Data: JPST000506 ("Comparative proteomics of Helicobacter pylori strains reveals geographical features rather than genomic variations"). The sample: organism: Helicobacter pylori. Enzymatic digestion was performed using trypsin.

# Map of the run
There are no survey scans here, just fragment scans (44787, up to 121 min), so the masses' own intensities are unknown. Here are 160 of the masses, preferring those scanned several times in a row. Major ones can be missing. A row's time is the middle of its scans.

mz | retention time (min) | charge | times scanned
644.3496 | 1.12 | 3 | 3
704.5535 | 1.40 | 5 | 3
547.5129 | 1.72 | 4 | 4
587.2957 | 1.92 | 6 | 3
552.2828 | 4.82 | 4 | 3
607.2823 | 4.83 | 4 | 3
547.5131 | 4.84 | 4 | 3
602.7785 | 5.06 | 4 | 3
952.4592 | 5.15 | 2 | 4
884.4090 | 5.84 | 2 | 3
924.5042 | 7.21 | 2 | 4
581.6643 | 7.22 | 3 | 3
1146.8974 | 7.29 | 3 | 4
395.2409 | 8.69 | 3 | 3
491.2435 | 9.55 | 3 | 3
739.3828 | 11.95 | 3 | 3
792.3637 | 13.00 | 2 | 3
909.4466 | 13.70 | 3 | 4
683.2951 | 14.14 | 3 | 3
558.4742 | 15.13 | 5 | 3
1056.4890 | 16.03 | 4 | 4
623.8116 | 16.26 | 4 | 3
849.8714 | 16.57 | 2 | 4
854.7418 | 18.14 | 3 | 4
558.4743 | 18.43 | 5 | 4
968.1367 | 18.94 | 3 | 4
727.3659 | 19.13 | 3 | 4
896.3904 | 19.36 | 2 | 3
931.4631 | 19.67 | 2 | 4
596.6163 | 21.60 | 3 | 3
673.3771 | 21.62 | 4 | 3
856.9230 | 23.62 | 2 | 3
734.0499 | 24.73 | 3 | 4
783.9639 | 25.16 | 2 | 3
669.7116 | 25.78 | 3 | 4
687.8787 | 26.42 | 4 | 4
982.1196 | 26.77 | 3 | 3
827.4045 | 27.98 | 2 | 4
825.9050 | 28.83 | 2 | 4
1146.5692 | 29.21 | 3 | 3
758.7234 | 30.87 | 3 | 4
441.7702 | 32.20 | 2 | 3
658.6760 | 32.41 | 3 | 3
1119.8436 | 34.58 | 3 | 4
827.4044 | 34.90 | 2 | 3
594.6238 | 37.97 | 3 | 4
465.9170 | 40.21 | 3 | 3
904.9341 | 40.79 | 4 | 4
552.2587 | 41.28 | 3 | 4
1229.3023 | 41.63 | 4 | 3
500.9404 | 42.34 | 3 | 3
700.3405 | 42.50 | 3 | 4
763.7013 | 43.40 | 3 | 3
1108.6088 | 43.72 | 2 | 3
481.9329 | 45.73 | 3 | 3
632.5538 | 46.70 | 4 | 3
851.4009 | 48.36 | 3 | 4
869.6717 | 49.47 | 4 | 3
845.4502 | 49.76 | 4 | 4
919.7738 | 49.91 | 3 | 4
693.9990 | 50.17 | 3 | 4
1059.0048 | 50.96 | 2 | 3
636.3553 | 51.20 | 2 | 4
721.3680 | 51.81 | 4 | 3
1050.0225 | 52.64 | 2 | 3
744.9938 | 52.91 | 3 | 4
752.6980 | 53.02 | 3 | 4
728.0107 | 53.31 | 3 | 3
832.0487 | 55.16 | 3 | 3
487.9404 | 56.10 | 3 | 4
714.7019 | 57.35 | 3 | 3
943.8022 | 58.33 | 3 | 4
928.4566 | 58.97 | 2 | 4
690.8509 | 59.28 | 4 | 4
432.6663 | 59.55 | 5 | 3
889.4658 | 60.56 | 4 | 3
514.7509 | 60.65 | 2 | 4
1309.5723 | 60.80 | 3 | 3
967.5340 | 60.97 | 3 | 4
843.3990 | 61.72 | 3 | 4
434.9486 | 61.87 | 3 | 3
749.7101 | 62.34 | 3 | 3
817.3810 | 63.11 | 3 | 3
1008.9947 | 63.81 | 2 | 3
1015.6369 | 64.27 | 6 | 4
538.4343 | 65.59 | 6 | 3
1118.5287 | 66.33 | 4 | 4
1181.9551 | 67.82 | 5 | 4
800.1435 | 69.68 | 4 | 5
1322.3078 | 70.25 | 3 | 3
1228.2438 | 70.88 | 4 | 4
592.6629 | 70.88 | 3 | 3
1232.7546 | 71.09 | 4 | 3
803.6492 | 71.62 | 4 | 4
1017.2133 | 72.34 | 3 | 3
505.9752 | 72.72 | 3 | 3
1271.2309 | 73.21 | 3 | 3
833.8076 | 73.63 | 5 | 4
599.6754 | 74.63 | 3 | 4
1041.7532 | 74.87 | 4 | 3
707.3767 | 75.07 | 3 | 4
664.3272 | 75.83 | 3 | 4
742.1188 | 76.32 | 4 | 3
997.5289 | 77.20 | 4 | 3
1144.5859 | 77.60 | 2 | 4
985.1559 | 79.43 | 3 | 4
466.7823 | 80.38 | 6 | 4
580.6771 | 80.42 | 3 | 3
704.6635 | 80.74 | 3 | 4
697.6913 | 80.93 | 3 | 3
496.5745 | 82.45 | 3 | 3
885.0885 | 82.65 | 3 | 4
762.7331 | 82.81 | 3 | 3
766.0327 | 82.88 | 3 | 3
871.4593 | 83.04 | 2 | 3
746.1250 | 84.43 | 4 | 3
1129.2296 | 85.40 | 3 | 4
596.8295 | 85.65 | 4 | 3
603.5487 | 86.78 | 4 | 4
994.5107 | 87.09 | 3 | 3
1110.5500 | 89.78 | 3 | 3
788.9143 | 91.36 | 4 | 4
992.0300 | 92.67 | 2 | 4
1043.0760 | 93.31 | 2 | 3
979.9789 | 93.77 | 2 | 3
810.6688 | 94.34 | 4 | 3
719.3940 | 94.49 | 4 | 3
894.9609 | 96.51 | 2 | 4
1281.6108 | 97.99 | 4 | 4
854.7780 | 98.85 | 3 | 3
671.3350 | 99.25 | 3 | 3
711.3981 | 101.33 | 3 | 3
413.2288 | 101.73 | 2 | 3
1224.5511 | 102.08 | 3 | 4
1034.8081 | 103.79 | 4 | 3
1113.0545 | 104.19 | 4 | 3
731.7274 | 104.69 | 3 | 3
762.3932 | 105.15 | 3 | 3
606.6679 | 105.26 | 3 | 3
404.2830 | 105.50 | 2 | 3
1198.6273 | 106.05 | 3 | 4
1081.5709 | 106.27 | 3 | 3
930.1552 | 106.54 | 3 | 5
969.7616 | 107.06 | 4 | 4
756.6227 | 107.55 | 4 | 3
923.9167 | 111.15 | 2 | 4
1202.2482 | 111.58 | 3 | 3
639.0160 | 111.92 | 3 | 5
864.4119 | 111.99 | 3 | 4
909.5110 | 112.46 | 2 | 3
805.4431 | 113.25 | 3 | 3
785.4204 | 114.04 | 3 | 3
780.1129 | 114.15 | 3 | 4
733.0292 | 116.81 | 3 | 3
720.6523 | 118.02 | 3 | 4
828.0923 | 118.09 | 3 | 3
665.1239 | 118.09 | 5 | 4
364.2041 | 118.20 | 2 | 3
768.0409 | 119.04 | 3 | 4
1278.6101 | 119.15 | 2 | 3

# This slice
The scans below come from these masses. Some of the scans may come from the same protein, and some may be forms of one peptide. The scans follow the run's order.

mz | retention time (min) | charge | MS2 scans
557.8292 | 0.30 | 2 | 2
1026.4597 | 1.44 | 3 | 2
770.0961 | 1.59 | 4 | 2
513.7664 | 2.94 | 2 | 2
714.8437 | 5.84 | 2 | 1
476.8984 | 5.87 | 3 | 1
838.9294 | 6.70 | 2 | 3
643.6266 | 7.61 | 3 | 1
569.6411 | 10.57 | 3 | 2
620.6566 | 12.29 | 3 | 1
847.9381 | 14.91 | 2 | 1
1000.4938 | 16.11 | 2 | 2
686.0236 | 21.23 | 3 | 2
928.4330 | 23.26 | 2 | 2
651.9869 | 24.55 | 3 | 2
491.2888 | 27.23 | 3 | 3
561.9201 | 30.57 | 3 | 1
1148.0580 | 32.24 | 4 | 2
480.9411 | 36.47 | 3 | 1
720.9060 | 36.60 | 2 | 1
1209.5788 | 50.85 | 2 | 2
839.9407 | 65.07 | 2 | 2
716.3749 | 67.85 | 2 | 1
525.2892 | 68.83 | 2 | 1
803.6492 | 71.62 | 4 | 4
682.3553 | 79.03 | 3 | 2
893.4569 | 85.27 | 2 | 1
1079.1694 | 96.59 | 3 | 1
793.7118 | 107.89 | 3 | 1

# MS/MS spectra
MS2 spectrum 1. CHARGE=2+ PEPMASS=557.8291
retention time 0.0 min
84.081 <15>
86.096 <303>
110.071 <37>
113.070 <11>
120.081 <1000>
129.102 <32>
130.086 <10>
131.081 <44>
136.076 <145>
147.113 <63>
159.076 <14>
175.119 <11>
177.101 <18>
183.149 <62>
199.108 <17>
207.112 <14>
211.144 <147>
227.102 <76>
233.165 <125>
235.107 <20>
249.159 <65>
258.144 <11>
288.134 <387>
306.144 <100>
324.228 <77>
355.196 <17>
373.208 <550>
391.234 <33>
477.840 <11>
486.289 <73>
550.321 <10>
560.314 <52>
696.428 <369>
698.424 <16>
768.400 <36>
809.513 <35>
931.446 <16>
Hits: {"ASFIPLLPEK": "high"}
From: 6-phosphogluconolactonase (pgl, A0AAE7PBQ4)
Fragment assignments: 147.113 is y1, 373.208 is y3, 486.289 is y4, 696.428 is y6, 809.513 is y7, 159.076 is b2, 306.144 is b3, 129.102 is y1-H2O, 130.086 is y1-NH3, 258.144 is y2-H2O, 355.196 is y3-H2O, 288.134 is b3-H2O, 131.081 is a2, 183.149 is internal IP-CO, 199.108 is internal PE-CO, 207.112 is internal SF-CO, 211.144 is internal IP, 227.102 is internal PE, 235.107 is internal SF, 324.228 is internal IPL, 550.321 is internal PLLPE, 84.081 is Imm-K-NH3, 86.096 is Imm-L/I, 120.081 is Imm-F

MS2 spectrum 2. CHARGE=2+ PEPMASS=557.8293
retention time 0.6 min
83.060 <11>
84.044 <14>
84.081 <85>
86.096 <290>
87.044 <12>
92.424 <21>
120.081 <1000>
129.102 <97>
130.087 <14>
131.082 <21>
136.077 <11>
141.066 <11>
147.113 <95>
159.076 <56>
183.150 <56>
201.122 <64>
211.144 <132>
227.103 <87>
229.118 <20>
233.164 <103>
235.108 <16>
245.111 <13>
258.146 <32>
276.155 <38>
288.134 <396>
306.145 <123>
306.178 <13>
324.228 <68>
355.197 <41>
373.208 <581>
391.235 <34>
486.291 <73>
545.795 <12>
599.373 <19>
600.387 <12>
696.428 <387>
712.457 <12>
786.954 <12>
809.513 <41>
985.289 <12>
The same precursor as scan 1. Recurring here: that scan's b2, b3, y1, y3, y4, y6 and y7.
Hits: {"ASFIPLLPEK": "high"}
From: 6-phosphogluconolactonase (pgl, A0AAE7PBQ4)
Fragment assignments: 147.113 is y1, 276.155 is y2, 373.208 is y3, 486.291 is y4, 599.373 is y5, 696.428 is y6, 809.513 is y7, 159.076 is b2, 306.145 is b3, 129.102 is y1-H2O, 130.087 is y1-NH3, 258.146 is y2-H2O, 355.197 is y3-H2O, 141.066 is b2-H2O, 288.134 is b3-H2O, 131.082 is a2, 183.150 is internal IP-CO, 211.144 is internal IP, 227.103 is internal PE, 235.108 is internal SF, 324.228 is internal IPL, 84.044 is Imm-E-H2O, 84.081 is Imm-K-NH3, 86.096 is Imm-L/I, 120.081 is Imm-F

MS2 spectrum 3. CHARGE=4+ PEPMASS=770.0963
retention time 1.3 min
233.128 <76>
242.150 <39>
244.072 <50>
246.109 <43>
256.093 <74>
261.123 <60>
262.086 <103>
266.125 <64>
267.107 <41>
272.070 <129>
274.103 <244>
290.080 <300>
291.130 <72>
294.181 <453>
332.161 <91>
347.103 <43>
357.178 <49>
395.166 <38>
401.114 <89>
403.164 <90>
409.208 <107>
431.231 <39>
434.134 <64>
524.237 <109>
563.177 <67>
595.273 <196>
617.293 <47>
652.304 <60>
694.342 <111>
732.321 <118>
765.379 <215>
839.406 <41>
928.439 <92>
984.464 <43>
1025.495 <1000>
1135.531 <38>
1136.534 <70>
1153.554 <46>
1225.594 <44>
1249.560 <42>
Hits: {"SGEC[Carbamidomethyl]ELQDMTHLTGVEHQPYAVADDFK": "fairly high"}
From: NADH-quinone oxidoreductase subunit G (F7218_03820, A0A7K1P0K7)
Fragment assignments: 294.181 is y2, 409.208 is y3, 524.237 is y4, 595.273 is y5, 694.342 is y6, 765.379 is y7, 928.439 is y8, 1025.495 is y9, 1153.554 is y10, 274.103 is b3, 434.134 is b4, 563.177 is b5, 1136.534 is y10-NH3, 256.093 is b3-H2O, 246.109 is a3, 233.128 is internal PY-CO, 242.150 is internal LQ, 261.123 is internal PY, 262.086 is internal EC[Carbamidomethyl]-CO, 266.125 is internal HQ, 267.107 is internal EH, 272.070 is internal EC[Carbamidomethyl]-H2O, 290.080 is internal EC[Carbamidomethyl], 332.161 is internal PYA, 347.103 is internal GEC[Carbamidomethyl], 357.178 is internal LQD, 395.166 is internal EHQ, 403.164 is internal C[Carbamidomethyl]EL, 431.231 is internal PYAV, 617.293 is internal PYAVAD

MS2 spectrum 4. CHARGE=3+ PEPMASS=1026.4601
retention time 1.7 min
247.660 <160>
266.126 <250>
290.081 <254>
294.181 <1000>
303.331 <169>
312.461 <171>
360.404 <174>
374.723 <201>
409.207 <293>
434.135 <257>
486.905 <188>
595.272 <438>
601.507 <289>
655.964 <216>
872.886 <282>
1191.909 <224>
Same neutral mass as scan 3, in a different charge state and at about the same time. Shared peaks include that scan's b4, y2, y3 and y5.
Hits: {"SGEC[Carbamidomethyl]ELQDMTHLTGVEHQPYAVADDFK": "low"}
From: NADH-quinone oxidoreductase subunit G (F7218_03820, A0A7K1P0K7), if the peptide is right
Fragment assignments: 294.181 is y2, 409.207 is y3, 595.272 is y5, 434.135 is b4, 266.126 is internal HQ, 290.081 is internal EC[Carbamidomethyl]

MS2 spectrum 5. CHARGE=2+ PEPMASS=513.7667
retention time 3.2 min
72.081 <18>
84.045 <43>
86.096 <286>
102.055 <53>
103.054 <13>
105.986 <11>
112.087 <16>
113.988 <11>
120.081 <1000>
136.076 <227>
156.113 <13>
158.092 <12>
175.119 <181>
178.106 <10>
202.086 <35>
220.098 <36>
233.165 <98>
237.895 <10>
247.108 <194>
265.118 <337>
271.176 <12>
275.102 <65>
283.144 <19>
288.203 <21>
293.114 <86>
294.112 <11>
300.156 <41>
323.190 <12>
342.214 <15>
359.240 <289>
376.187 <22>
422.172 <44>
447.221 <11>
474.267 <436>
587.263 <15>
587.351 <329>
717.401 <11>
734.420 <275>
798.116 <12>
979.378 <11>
Hits: {"EYFLDALR": "high"}
From: Acetyl-coenzyme A carboxylase carboxyl transferase subunit alpha (accA, O25283)
Fragment assignments: 175.119 is y1, 288.203 is y2, 359.240 is y3, 474.267 is y4, 587.351 is y5, 734.420 is y6, 293.114 is b2, 158.092 is y1-NH3, 271.176 is y2-NH3, 342.214 is y3-NH3, 275.102 is b2-H2O, 422.172 is b3-H2O, 102.055 is a1, 265.118 is a2, 300.156 is internal LDA, 376.187 is internal FLD, 447.221 is internal FLDA, 84.045 is Imm-E-H2O, 86.096 is Imm-L/I, 112.087 is Imm-R-NH3, 120.081 is Imm-F, 136.076 is Imm-Y

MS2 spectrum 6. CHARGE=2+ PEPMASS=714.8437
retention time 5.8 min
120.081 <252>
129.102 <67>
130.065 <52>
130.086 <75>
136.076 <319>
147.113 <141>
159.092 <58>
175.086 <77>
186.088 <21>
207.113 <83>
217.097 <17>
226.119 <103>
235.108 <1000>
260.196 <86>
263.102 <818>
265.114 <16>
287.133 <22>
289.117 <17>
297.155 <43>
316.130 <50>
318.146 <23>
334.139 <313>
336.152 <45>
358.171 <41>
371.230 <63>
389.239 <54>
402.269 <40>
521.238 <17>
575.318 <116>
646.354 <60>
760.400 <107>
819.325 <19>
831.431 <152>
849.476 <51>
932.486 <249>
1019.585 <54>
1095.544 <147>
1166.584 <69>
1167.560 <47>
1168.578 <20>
Hits: {"DFAYTANAWELK": "high"}
From: NADH-quinone oxidoreductase subunit G (F7218_03820, A0A7K1P0K7)
Fragment assignments: 147.113 is y1, 260.196 is y2, 389.239 is y3, 575.318 is y4, 646.354 is y5, 760.400 is y6, 831.431 is y7, 932.486 is y8, 1095.544 is y9, 1166.584 is y10, 263.102 is b2, 334.139 is b3, 129.102 is y1-H2O, 130.086 is y1-NH3, 371.230 is y3-H2O, 316.130 is b3-H2O, 235.108 is a2, 186.088 is internal AN, 287.133 is internal TAN, 318.146 is internal AYT-H2O, 336.152 is internal AYT, 358.171 is internal TANA, 120.081 is Imm-F, 136.076 is Imm-Y, 159.092 is Imm-W

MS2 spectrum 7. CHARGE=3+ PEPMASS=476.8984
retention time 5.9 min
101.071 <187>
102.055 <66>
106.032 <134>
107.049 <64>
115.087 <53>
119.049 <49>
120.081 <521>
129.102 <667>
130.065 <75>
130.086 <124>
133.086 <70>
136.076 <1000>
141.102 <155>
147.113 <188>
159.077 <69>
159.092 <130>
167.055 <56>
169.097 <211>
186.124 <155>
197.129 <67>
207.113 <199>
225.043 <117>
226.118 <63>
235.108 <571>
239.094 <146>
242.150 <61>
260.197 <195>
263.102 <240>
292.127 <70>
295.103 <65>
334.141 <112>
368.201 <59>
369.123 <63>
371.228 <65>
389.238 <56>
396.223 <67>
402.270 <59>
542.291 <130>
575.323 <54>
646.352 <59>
The same neutral mass as scan 6, at another charge and at about the same time. Recurring here: that scan's b2, b3, y1, y2, y3, y4 and y5.
Hits: {"DFAYTANAWELK": "high"}
From: NADH-quinone oxidoreductase subunit G (F7218_03820, A0A7K1P0K7)
Fragment assignments: 147.113 is y1, 260.197 is y2, 389.238 is y3, 575.323 is y4, 646.352 is y5, 263.102 is b2, 334.141 is b3, 129.102 is y1-H2O, 130.086 is y1-NH3, 371.228 is y3-H2O, 235.108 is a2, 102.055 is Imm-E, 120.081 is Imm-F, 136.076 is Imm-Y, 159.092 is Imm-W

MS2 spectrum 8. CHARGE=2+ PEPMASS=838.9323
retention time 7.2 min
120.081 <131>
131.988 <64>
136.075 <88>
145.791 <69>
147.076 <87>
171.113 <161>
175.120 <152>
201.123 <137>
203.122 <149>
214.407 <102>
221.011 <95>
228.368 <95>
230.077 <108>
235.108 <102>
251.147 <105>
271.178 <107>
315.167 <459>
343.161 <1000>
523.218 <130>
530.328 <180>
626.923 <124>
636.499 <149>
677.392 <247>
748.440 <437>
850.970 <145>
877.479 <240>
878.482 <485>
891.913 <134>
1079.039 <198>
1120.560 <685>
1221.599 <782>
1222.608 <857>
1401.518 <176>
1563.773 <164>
Hits: {"IGGDITNEEAFLIER": "high"}
From: NADH-quinone oxidoreductase subunit G (F7218_03820, A0A7K1P0K7)
Fragment assignments: 175.120 is y1, 530.328 is y4, 677.392 is y5, 748.440 is y6, 877.479 is y7, 1120.560 is y9, 1221.599 is y10, 1563.773 is y14, 171.113 is b2, 343.161 is b4, 315.167 is a4, 230.077 is internal GGD, 120.081 is Imm-F, 1222.608 is y10 13C

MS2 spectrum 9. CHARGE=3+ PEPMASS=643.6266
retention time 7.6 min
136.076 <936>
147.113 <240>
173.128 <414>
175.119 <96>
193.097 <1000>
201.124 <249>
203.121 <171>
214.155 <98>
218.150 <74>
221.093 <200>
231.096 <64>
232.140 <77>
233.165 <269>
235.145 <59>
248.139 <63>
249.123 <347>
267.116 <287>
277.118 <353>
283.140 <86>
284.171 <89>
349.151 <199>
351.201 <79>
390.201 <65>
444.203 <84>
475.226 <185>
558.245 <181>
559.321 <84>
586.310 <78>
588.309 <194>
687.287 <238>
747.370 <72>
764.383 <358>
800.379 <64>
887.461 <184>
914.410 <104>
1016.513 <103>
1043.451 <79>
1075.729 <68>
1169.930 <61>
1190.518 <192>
Hits: {"GYQLFEFENLENC[Carbamidomethyl]HK selected as M+1": "high"}
From: 6-phosphogluconolactonase (pgl, A0AAE7PBQ4)
Fragment assignments: 147.113 is y1, 284.171 is y2, 444.203 is y3, 558.245 is y4, 687.287 is y5, 800.379 is y6, 914.410 is y7, 1043.451 is y8, 1190.518 is y9, 221.093 is b2, 349.151 is b3, 193.097 is a2, 249.123 is internal FE-CO, 277.118 is internal FE, 390.201 is internal LFE, 136.076 is Imm-Y

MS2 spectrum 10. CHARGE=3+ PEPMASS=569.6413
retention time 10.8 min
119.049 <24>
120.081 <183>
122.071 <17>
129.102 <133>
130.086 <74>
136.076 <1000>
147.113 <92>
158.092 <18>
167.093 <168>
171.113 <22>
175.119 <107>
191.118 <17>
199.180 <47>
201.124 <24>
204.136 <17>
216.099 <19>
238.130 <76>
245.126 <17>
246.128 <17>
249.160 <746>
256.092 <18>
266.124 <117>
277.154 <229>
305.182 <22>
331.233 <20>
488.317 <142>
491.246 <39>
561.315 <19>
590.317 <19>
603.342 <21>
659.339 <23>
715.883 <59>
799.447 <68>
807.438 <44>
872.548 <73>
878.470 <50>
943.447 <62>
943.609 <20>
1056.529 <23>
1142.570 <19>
Hits: {"YLLGTDDLGRDILSR": "fairly high"}
From: ABC transporter permease (EC574_00550, A0A0L6D7V0)
Fragment assignments: 175.119 is y1, 488.317 is y4, 603.342 is y5, 659.339 is y12++, 715.883 is y13++, 277.154 is b2, 158.092 is y1-NH3, 245.126 is y2-NH3, 799.447 is y7-NH3, 1142.570 is y10-NH3, 249.160 is a2, 171.113 is internal LG, 201.124 is internal LS, 136.076 is Imm-Y

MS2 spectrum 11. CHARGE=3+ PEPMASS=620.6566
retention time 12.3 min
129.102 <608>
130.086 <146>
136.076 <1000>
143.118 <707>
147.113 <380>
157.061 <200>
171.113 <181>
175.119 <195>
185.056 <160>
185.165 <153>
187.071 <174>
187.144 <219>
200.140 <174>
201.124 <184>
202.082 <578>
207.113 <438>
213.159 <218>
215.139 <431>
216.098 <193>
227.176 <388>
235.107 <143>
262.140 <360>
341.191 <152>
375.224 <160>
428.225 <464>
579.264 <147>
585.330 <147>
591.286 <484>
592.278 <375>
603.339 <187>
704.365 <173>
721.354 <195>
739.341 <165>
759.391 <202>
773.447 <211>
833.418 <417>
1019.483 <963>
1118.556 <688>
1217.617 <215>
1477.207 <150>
Hits: {"SNNTLLVVGEEIYSH[Carbamidomethyl]K": "fairly high"}
From: NADH-quinone oxidoreductase subunit G (F7218_03820, A0A7K1P0K7)
Fragment assignments: 147.113 is y1, 341.191 is y2, 428.225 is y3, 591.286 is y4, 704.365 is y5, 833.418 is y6, 1019.483 is y8, 1118.556 is y9, 1217.617 is y10, 202.082 is b2, 129.102 is y1-H2O, 130.086 is y1-NH3, 185.056 is b2-NH3, 185.165 is internal LV-CO, 187.071 is internal GE, 187.144 is internal TL-CO, 213.159 is internal LV, 215.139 is internal TL, 216.098 is internal NT, 227.176 is internal LL, 136.076 is Imm-Y

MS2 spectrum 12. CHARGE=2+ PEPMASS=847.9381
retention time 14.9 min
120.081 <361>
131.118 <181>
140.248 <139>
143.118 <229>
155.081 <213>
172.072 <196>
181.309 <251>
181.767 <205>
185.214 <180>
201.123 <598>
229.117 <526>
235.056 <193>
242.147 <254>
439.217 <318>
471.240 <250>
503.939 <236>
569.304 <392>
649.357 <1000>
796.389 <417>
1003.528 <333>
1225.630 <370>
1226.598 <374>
Hits: {"DILQASSALM[Oxidation]PLYEK": "fairly high"}
From: Transaldolase (tal, A0AAX0RKR4)
Fragment assignments: 439.217 is y3, 649.357 is y5, 796.389 is y6, 229.117 is b2, 201.123 is a2, 242.147 is internal LQ

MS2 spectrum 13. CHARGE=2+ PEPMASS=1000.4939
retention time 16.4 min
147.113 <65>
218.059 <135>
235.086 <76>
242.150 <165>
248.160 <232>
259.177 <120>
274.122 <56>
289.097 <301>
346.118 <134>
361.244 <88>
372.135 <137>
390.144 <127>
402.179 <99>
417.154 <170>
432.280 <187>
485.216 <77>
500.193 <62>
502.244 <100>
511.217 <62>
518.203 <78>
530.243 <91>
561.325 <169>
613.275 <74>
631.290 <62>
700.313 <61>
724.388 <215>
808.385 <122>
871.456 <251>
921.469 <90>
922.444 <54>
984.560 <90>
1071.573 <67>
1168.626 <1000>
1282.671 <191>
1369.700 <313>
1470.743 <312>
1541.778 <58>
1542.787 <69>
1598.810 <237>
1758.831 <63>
Hits: {"GAIC[Carbamidomethyl]GATSNPSLFYEAITK": "high"}
From: Transaldolase (tal, A0AAX0RKR4)
Fragment assignments: 147.113 is y1, 248.160 is y2, 361.244 is y3, 432.280 is y4, 561.325 is y5, 724.388 is y6, 871.456 is y7, 1071.573 is y9, 1168.626 is y10, 1282.671 is y11, 1369.700 is y12, 1470.743 is y13, 1541.778 is y14, 1598.810 is y15, 1758.831 is y16, 242.150 is b3, 402.179 is b4, 530.243 is b6, 631.290 is b7, 613.275 is b7-H2O, 700.313 is b8-H2O, 502.244 is a6, 218.059 is internal C[Carbamidomethyl]G, 274.122 is internal IC[Carbamidomethyl], 289.097 is internal C[Carbamidomethyl]GA, 390.144 is internal C[Carbamidomethyl]GAT, 511.217 is internal FYEA, 1542.787 is y14 13C

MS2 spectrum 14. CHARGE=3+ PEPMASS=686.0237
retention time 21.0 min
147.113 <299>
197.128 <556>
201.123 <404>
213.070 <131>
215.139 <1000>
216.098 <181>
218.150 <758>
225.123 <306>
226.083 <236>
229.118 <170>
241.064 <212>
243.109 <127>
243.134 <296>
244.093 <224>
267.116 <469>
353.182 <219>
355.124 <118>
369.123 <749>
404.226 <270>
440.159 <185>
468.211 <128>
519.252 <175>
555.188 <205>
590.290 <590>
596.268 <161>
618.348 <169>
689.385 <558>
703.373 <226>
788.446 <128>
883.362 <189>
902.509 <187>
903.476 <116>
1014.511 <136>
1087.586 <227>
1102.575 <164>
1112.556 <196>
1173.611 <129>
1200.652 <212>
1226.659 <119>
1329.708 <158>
Hits: {"EIQNEIELALIRGDEDAK": "fairly high"}
From: Acetyl-coenzyme A carboxylase carboxyl transferase subunit alpha (accA, O25283)
Fragment assignments: 147.113 is y1, 218.150 is y2, 1087.586 is y10, 1200.652 is y11, 1329.708 is y12, 243.134 is b2, 201.123 is y2-NH3, 225.123 is b2-H2O, 353.182 is b3-H2O, 468.211 is b4-NH3, 596.268 is b5-H2O, 215.139 is a2

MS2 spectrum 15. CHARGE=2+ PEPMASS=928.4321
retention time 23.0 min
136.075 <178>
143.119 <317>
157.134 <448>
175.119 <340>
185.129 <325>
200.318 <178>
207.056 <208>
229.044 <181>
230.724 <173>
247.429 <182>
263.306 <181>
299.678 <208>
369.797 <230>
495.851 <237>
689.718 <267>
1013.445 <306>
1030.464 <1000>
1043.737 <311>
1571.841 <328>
Hits: {"AIEFDHLTNYFTNDR": "very low", "ALEFDHLTNYFTNDR": "very low"}
The I/L forms fit the peaks equally well.
From: NADH-quinone oxidoreductase subunit G (F7218_03820, A0A7K1P0K7), if the peptide is right
Fragment assignments (first sequence): 175.119 is y1, 1030.464 is y8, 185.129 is b2, 1013.445 is y8-NH3, 157.134 is a2, 136.075 is Imm-Y

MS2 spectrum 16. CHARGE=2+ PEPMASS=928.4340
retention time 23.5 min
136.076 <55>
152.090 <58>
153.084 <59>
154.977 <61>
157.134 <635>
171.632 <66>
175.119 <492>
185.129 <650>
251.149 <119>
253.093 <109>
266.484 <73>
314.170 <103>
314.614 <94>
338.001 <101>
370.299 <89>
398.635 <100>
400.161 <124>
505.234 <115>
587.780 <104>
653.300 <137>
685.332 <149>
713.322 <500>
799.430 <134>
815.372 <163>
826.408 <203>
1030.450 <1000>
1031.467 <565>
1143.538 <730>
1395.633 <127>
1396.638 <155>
Hits: {"AIEFDHLTNYFTNDR": "low", "ALEFDHLTNYFTNDR": "low"}
The I/L forms fit the peaks equally well.
From: NADH-quinone oxidoreductase subunit G (F7218_03820, A0A7K1P0K7)
Fragment assignments (first sequence): 175.119 is y1, 505.234 is y4, 815.372 is y6, 1030.450 is y8, 1143.538 is y9, 1395.633 is y11, 185.129 is b2, 314.170 is b3, 713.322 is b6, 826.408 is b7, 157.134 is a2, 685.332 is a6, 251.149 is internal HL, 253.093 is internal DH, 400.161 is internal FDH, 136.076 is Imm-Y, 1396.638 is y11 13C

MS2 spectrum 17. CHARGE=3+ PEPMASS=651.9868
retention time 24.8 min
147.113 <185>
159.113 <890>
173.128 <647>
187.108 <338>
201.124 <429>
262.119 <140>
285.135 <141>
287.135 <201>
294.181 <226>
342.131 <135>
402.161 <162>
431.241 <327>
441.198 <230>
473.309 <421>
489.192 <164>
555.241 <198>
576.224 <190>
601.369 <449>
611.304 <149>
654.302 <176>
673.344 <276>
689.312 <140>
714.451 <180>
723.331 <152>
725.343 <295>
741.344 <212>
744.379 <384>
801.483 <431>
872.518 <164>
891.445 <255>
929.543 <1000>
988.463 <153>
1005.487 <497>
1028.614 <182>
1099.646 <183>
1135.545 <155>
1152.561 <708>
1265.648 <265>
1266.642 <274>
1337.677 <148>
Hits: {"ISSDTNALFNFANQHFK": "high"}
From: 6-phosphogluconolactonase (pgl, A0AAE7PBQ4)
Fragment assignments: 147.113 is y1, 294.181 is y2, 431.241 is y3, 673.344 is y5, 744.379 is y6, 891.445 is y7, 1005.487 is y8, 1152.561 is y9, 1265.648 is y10, 201.124 is b2, 689.312 is b7, 988.463 is y8-NH3, 1135.545 is y9-NH3, 173.128 is a2, 287.135 is internal TNA, 402.161 is internal DTNA, 1266.642 is y10 13C

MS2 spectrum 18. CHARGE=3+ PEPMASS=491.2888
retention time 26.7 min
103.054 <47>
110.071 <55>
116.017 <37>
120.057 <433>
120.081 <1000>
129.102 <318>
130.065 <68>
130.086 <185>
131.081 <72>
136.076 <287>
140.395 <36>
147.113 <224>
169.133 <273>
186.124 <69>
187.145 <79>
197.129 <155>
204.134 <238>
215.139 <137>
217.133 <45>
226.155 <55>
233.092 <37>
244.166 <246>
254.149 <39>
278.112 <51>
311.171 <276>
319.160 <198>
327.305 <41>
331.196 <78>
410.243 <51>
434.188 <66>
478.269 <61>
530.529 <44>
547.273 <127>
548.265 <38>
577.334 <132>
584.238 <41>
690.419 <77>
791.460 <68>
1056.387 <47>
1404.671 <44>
Hits: {"ASIPVNVTLVFSPK": "high"}
From: Transaldolase (tal, A0AAX0RKR4)
Fragment assignments: 147.113 is y1, 244.166 is y2, 331.196 is y3, 478.269 is y4, 577.334 is y5, 690.419 is y6, 791.460 is y7, 129.102 is y1-H2O, 130.086 is y1-NH3, 226.155 is y2-H2O, 254.149 is b3-H2O, 131.081 is a2, 311.171 is internal PVN, 410.243 is internal PVNV, 120.081 is Imm-F

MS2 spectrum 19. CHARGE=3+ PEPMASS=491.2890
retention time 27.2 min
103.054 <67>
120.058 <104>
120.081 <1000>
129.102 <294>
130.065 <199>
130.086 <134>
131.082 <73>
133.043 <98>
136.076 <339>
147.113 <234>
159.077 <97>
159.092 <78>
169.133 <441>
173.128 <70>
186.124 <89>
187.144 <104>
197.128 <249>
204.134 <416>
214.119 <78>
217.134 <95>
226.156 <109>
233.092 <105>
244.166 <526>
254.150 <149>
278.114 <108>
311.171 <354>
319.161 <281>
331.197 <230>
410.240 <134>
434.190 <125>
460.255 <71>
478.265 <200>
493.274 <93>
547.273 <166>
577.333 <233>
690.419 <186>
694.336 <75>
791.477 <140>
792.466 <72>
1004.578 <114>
Same precursor as scan 18. Shared peaks include scan 18's y1, y2, y3, y4, y5 and y6.
Hits: {"ASIPVNVTLVFSPK": "high"}
From: Transaldolase (tal, A0AAX0RKR4)
Fragment assignments: 147.113 is y1, 244.166 is y2, 331.197 is y3, 478.265 is y4, 577.333 is y5, 690.419 is y6, 1004.578 is y9, 159.077 is b2, 129.102 is y1-H2O, 130.086 is y1-NH3, 226.156 is y2-H2O, 460.255 is y4-H2O, 254.150 is b3-H2O, 131.082 is a2, 169.133 is internal PV-CO, 186.124 is internal VN-CO, 197.128 is internal PV, 214.119 is internal VN, 311.171 is internal PVN, 410.240 is internal PVNV, 120.081 is Imm-F

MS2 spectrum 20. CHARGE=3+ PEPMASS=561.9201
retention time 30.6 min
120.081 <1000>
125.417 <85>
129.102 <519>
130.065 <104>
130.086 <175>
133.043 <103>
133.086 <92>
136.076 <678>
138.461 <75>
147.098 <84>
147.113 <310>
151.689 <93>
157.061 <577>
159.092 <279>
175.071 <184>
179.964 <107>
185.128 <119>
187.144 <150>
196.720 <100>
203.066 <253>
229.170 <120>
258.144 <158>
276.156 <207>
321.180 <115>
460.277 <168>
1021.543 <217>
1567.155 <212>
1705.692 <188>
Hits: {"SDC[Carbamidomethyl]YHLDFWALEK": "fairly high"}
From: Ribonuclease P protein component (rnpA, A0A2T6QV69)
Fragment assignments: 147.113 is y1, 276.156 is y2, 460.277 is y4, 1021.543 is y8, 203.066 is b2, 129.102 is y1-H2O, 130.086 is y1-NH3, 258.144 is y2-H2O, 175.071 is a2, 185.128 is internal AL, 120.081 is Imm-F, 133.043 is Imm-C(cam), 136.076 is Imm-Y, 159.092 is Imm-W

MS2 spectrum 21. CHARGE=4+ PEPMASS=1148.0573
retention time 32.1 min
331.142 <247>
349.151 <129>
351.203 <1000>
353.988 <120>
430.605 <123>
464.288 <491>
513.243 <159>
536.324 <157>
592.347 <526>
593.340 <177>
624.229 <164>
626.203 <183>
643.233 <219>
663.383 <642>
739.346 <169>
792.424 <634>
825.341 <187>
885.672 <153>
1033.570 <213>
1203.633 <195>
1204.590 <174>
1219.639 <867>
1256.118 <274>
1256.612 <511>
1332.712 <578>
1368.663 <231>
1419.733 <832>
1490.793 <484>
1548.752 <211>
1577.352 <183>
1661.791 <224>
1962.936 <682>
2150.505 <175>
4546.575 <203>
Hits: none found

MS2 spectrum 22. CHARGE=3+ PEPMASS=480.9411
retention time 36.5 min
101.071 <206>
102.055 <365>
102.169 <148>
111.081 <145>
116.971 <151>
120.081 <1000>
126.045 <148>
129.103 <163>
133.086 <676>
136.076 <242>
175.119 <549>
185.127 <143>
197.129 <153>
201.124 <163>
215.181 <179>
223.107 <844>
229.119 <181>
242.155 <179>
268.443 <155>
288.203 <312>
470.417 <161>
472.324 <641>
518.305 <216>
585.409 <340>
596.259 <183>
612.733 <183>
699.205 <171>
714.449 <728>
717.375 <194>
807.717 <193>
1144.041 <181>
Hits: {"EIQNEIELALIR": "fairly high"}
From: Acetyl-coenzyme A carboxylase carboxyl transferase subunit alpha (accA, O25283)
Fragment assignments: 175.119 is y1, 288.203 is y2, 472.324 is y4, 585.409 is y5, 714.449 is y6, 102.055 is a1, 101.071 is Imm-Q

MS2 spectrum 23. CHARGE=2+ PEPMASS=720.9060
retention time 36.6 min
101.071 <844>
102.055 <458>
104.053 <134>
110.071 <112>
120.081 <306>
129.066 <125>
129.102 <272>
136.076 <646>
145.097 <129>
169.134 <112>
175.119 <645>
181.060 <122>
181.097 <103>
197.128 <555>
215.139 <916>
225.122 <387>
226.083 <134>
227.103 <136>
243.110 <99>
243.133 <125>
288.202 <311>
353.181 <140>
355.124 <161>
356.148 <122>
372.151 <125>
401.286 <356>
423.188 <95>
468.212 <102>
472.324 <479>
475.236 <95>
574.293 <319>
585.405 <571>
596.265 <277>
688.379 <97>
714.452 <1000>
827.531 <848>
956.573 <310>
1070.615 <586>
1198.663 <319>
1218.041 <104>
The same neutral mass as scan 22, at another charge and at about the same time. Recurring here: scan 22's y1, y2, y4, y5 and y6.
Hits: {"EIQNEIELALIR": "high"}
From: Acetyl-coenzyme A carboxylase carboxyl transferase subunit alpha (accA, O25283)
Fragment assignments: 175.119 is y1, 288.202 is y2, 401.286 is y3, 472.324 is y4, 585.405 is y5, 714.452 is y6, 827.531 is y7, 956.573 is y8, 1070.615 is y9, 1198.663 is y10, 243.133 is b2, 225.122 is b2-H2O, 353.181 is b3-H2O, 468.212 is b4-NH3, 596.265 is b5-H2O, 102.055 is a1, 215.139 is a2, 243.110 is internal QN, 372.151 is internal QNE, 101.071 is Imm-Q

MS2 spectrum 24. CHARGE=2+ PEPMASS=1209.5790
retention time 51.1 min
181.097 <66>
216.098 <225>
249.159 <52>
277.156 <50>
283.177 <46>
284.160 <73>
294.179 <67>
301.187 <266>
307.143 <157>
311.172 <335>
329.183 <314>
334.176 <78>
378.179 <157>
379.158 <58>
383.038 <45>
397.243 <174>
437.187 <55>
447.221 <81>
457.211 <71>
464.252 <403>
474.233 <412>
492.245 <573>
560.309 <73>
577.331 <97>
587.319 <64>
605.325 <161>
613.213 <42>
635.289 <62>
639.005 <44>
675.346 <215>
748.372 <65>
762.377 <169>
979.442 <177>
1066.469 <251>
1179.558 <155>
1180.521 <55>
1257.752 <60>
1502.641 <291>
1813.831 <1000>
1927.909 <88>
Hits: {"SAGIYIPTIC[Carbamidomethyl]YLSGC[Carbamidomethyl]SPTVAC[Carbamidomethyl]K": "high"}
From: NADH-quinone oxidoreductase subunit G (F7218_03820, A0A7K1P0K7)
Fragment assignments: 307.143 is y2, 378.179 is y3, 675.346 is y6, 762.377 is y7, 979.442 is y9, 1066.469 is y10, 1179.558 is y11, 1502.641 is y13, 1813.831 is y16, 216.098 is b3, 329.183 is b4, 492.245 is b5, 605.325 is b6, 311.172 is b4-H2O, 474.233 is b5-H2O, 587.319 is b6-H2O, 301.187 is a4, 464.252 is a5, 577.331 is a6, 249.159 is internal IY-CO, 277.156 is internal IY, 334.176 is internal GIY, 437.187 is internal IC[Carbamidomethyl]Y, 635.289 is internal PTIC[Carbamidomethyl]Y, 748.372 is internal PTIC[Carbamidomethyl]YL

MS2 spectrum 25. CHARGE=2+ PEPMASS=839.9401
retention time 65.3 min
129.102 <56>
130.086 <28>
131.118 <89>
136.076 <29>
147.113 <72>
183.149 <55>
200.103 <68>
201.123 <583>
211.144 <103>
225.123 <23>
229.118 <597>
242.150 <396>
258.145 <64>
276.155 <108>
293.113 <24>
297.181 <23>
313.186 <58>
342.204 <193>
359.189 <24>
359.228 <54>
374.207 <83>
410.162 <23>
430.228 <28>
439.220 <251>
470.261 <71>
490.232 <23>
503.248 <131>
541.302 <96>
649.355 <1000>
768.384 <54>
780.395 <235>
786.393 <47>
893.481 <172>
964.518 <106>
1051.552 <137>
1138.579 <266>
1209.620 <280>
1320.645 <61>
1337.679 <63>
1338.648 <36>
Against scan 12, this peptide measures about 16.00 Da lighter. Recurring here: that scan's b2, y3 and y5. Moved by the same mass: that scan's y6 to 780.395.
Hits: {"DILQASSALMPLYEK": "high"}
From: Transaldolase (tal, A0AAX0RKR4)
Fragment assignments: 147.113 is y1, 276.155 is y2, 439.220 is y3, 649.355 is y5, 780.395 is y6, 893.481 is y7, 964.518 is y8, 1051.552 is y9, 1138.579 is y10, 1209.620 is y11, 1337.679 is y12, 229.118 is b2, 342.204 is b3, 470.261 is b4, 541.302 is b5, 786.393 is b8, 129.102 is y1-H2O, 130.086 is y1-NH3, 258.145 is y2-H2O, 1320.645 is y12-NH3, 768.384 is b8-H2O, 201.123 is a2, 183.149 is internal PL-CO, 200.103 is internal QA, 211.144 is internal PL, 242.150 is internal LQ, 293.113 is internal YE, 313.186 is internal LQA, 374.207 is internal PLY, 503.248 is internal PLYE, 136.076 is Imm-Y

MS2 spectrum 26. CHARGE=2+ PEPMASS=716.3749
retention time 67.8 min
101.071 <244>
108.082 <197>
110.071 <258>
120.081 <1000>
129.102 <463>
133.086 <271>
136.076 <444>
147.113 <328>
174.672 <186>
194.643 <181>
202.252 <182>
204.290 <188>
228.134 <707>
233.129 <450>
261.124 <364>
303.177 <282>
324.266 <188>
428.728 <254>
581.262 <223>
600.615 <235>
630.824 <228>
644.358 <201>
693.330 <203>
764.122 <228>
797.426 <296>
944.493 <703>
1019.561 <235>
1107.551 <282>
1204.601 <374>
Hits: {"INPYFYAIFQR": "high"}
From: Outer membrane beta-barrel protein HofD (hofD, A0A518YFP5)
Fragment assignments: 303.177 is y2, 797.426 is y6, 944.493 is y7, 1107.551 is y8, 1204.601 is y9, 228.134 is b2, 101.071 is Imm-Q, 120.081 is Imm-F, 136.076 is Imm-Y

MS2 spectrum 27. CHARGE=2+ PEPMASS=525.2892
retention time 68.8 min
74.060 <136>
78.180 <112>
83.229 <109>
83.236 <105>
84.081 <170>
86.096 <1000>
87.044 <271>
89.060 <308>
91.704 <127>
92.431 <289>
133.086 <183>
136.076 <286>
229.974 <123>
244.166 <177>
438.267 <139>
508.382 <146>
Hits: {"YGLLDLMPK": "low"}
From: Hydrogenase formation protein HypD (CV728_02790, A0A518YEM0), if the peptide is right
Fragment assignments: 244.166 is y2, 84.081 is Imm-K-NH3, 86.096 is Imm-L/I, 136.076 is Imm-Y

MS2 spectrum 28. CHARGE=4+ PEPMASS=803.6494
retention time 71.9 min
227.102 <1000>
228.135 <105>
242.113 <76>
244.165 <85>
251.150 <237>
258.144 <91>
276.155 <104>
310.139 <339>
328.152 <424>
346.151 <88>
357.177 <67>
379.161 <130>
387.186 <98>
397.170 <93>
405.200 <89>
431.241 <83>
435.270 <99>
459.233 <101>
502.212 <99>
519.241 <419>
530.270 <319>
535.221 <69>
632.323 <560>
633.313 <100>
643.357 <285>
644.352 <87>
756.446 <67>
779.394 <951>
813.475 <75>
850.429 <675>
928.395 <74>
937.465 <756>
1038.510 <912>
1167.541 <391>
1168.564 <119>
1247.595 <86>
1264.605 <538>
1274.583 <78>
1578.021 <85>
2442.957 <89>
Hits: {"QPHLAILGMGTDGHTASLFPETSAFLNEEK": "fairly high"}
From: 6-phosphogluconolactonase (pgl, A0AAE7PBQ4)
Fragment assignments: 276.155 is y2, 405.200 is y3, 519.241 is y4, 632.323 is y5, 779.394 is y6, 850.429 is y7, 937.465 is y8, 1038.510 is y9, 1167.541 is y10, 1264.605 is y11, 258.144 is y2-H2O, 387.186 is y3-H2O, 502.212 is y4-NH3, 1247.595 is y11-NH3, 346.151 is b3-NH3, 459.233 is b4-NH3, 530.270 is b5-NH3, 643.357 is b6-NH3, 756.446 is b7-NH3, 227.102 is internal PE, 228.135 is internal LN, 251.150 is internal HL, 310.139 is internal PET-H2O, 328.152 is internal PET, 357.177 is internal LNE, 435.270 is internal HLAI

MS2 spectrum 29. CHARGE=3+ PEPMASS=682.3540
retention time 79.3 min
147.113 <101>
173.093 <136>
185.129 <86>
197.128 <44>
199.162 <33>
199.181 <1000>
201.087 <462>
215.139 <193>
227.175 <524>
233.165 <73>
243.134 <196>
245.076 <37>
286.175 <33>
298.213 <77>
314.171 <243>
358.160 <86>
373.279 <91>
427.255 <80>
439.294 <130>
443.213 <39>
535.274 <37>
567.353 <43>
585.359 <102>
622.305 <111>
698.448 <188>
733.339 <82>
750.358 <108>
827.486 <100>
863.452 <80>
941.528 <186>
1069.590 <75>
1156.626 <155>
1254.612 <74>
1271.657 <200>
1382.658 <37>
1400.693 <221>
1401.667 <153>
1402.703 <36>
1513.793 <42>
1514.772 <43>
Hits: no confident match

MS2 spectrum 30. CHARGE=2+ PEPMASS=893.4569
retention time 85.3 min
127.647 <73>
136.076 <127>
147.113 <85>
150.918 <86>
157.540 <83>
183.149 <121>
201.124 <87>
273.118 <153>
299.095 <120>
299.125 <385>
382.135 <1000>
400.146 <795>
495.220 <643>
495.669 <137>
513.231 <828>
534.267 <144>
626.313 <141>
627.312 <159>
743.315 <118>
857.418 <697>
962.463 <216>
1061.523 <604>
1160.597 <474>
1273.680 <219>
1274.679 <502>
Hits: {"SN[Ammonia-loss]NTLLVVGEEIYSHK": "very low", "SNN[Ammonia-loss]TLLVVGEEIYSHK": "very low"}
The site of the modification is ambiguous.
From: NADH-quinone oxidoreductase subunit G (F7218_03820, A0A7K1P0K7), if the peptide is right
Fragment assignments (first sequence): 147.113 is y1, 534.267 is y4, 962.463 is y8, 1061.523 is y9, 1160.597 is y10, 1273.680 is y11, 299.095 is b3, 400.146 is b4, 513.231 is b5, 626.313 is b6, 382.135 is b4-H2O, 495.220 is b5-H2O, 136.076 is Imm-Y

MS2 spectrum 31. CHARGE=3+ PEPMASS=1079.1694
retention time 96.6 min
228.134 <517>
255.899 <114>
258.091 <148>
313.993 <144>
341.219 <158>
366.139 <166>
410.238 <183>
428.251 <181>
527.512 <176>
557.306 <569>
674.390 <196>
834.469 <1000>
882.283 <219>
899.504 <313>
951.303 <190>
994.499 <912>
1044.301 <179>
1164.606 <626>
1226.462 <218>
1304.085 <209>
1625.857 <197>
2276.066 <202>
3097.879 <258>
Hits: {"[Carbamidomethyl]-GIISFVGSVPC[Carbamidomethyl]YDC[Carbamidomethyl]GEC[Carbamidomethyl]IAVC[Carbamidomethyl]PVGALSYK": "low"}
From: NADH-quinone oxidoreductase subunit G (F7218_03820, A0A7K1P0K7), if the peptide is right
Fragment assignments: 834.469 is y8, 994.499 is y9, 1164.606 is y11, 228.134 is b2, 341.219 is b3, 428.251 is b4, 674.390 is b6, 410.238 is b4-H2O, 557.306 is b5-H2O, 899.504 is b9-H2O, 258.091 is internal PC[Carbamidomethyl]

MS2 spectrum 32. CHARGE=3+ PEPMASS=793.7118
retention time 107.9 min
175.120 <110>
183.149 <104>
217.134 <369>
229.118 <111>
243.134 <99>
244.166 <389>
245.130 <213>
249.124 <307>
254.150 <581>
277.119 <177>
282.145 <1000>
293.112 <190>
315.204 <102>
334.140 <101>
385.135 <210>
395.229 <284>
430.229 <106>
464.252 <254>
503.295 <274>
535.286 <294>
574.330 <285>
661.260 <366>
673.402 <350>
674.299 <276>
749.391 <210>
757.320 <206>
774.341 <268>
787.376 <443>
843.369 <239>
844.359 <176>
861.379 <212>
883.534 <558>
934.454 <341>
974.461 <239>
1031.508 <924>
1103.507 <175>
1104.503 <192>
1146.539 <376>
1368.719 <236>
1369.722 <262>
Hits: {"DPNNGYISLEIDPFLEDDAIK selected as M+1": "medium"}
From: Transaldolase (tal, A0AAX0RKR4), if the peptide is right
Fragment assignments: 661.260 is b6, 774.341 is b7, 861.379 is b8, 974.461 is b9, 1103.507 is b10, 757.320 is b7-NH3, 843.369 is b8-H2O, 1104.503 is b10 13C

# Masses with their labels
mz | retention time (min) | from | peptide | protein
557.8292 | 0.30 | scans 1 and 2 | ASFIPLLPEK | pgl
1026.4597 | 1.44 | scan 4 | SGEC[Carbamidomethyl]ELQDMTHLTGVEHQPYAVADDFK (uncertain) | NADH-quinone oxidoreductase subunit G (A0A7K1P0K7), if the peptide is right
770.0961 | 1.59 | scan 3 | SGEC[Carbamidomethyl]ELQDMTHLTGVEHQPYAVADDFK | NADH-quinone oxidoreductase subunit G (A0A7K1P0K7)
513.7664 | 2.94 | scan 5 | EYFLDALR | accA
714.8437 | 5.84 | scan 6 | DFAYTANAWELK | NADH-quinone oxidoreductase subunit G (A0A7K1P0K7)
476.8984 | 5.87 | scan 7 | DFAYTANAWELK | NADH-quinone oxidoreductase subunit G (A0A7K1P0K7)
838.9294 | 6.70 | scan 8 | IGGDITNEEAFLIER | NADH-quinone oxidoreductase subunit G (A0A7K1P0K7)
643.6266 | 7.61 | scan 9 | GYQLFEFENLENC[Carbamidomethyl]HK selected as M+1 | pgl
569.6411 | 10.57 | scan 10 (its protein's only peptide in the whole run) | YLLGTDDLGRDILSR | ABC transporter permease (A0A0L6D7V0) (rests on one peptide)
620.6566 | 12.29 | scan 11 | SNNTLLVVGEEIYSH[Carbamidomethyl]K | NADH-quinone oxidoreductase subunit G (A0A7K1P0K7)
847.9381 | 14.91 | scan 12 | DILQASSALM[Oxidation]PLYEK | tal
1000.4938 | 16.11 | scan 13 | GAIC[Carbamidomethyl]GATSNPSLFYEAITK | tal
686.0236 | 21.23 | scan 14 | EIQNEIELALIRGDEDAK | accA
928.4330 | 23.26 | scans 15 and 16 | AIEFDHLTNYFTNDR (I or L uncertain) | NADH-quinone oxidoreductase subunit G (A0A7K1P0K7)
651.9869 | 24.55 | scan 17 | ISSDTNALFNFANQHFK | pgl
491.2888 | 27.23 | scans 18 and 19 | ASIPVNVTLVFSPK | tal
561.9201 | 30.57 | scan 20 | SDC[Carbamidomethyl]YHLDFWALEK | rnpA
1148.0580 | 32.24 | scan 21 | unknown | -
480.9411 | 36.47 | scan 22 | EIQNEIELALIR | accA
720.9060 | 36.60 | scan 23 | EIQNEIELALIR | accA
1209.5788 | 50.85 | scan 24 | SAGIYIPTIC[Carbamidomethyl]YLSGC[Carbamidomethyl]SPTVAC[Carbamidomethyl]K | NADH-quinone oxidoreductase subunit G (A0A7K1P0K7)
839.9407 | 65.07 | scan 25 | DILQASSALMPLYEK | tal
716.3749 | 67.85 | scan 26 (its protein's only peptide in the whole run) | INPYFYAIFQR | hofD (rests on one peptide)
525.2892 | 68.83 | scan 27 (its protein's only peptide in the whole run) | YGLLDLMPK (only a guess) | Hydrogenase formation protein HypD (A0A518YEM0), if the peptide is right (rests on one peptide)
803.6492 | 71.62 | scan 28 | QPHLAILGMGTDGHTASLFPETSAFLNEEK | pgl
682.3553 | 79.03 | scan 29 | unknown | -
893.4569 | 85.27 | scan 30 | SN[Ammonia-loss]NTLLVVGEEIYSHK (only a guess) | NADH-quinone oxidoreductase subunit G (A0A7K1P0K7), if the peptide is right
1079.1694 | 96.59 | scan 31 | [Carbamidomethyl]-GIISFVGSVPC[Carbamidomethyl]YDC[Carbamidomethyl]GEC[Carbamidomethyl]IAVC[Carbamidomethyl]PVGALSYK (only a guess) | NADH-quinone oxidoreductase subunit G (A0A7K1P0K7), if the peptide is right
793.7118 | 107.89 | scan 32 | DPNNGYISLEIDPFLEDDAIK selected as M+1 (uncertain) | tal, if the peptide is right

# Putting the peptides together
- Scans 1, 2, 9, 17 and 28: 4 peptides of 6-phosphogluconolactonase (pgl, A0AAE7PBQ4). These scans cover residues 2-16 and 97-153 of its 227 residues.
- Scans 3, 6, 7, 8, 11, 16 and 24: 6 peptides of NADH-quinone oxidoreductase subunit G (F7218_03820, A0A7K1P0K7). These scans cover residues 25-46, 102-128, 222-233, 311-325, 543-558 and 696-710 of its 844 residues. Scans 4, 15, 30 and 31 may belong here too.
- Scans 5, 14, 22 and 23: 3 peptides of Acetyl-coenzyme A carboxylase carboxyl transferase subunit alpha (accA, O25283). These scans cover residues 13-30 and 278-285 of its 312 residues.
- Scans 12, 13, 18, 19 and 25: 3 peptides of Transaldolase (tal, A0AAX0RKR4). These scans cover residues 27-45, 72-86 and 144-157 of its 316 residues. Scan 32 may belong here too.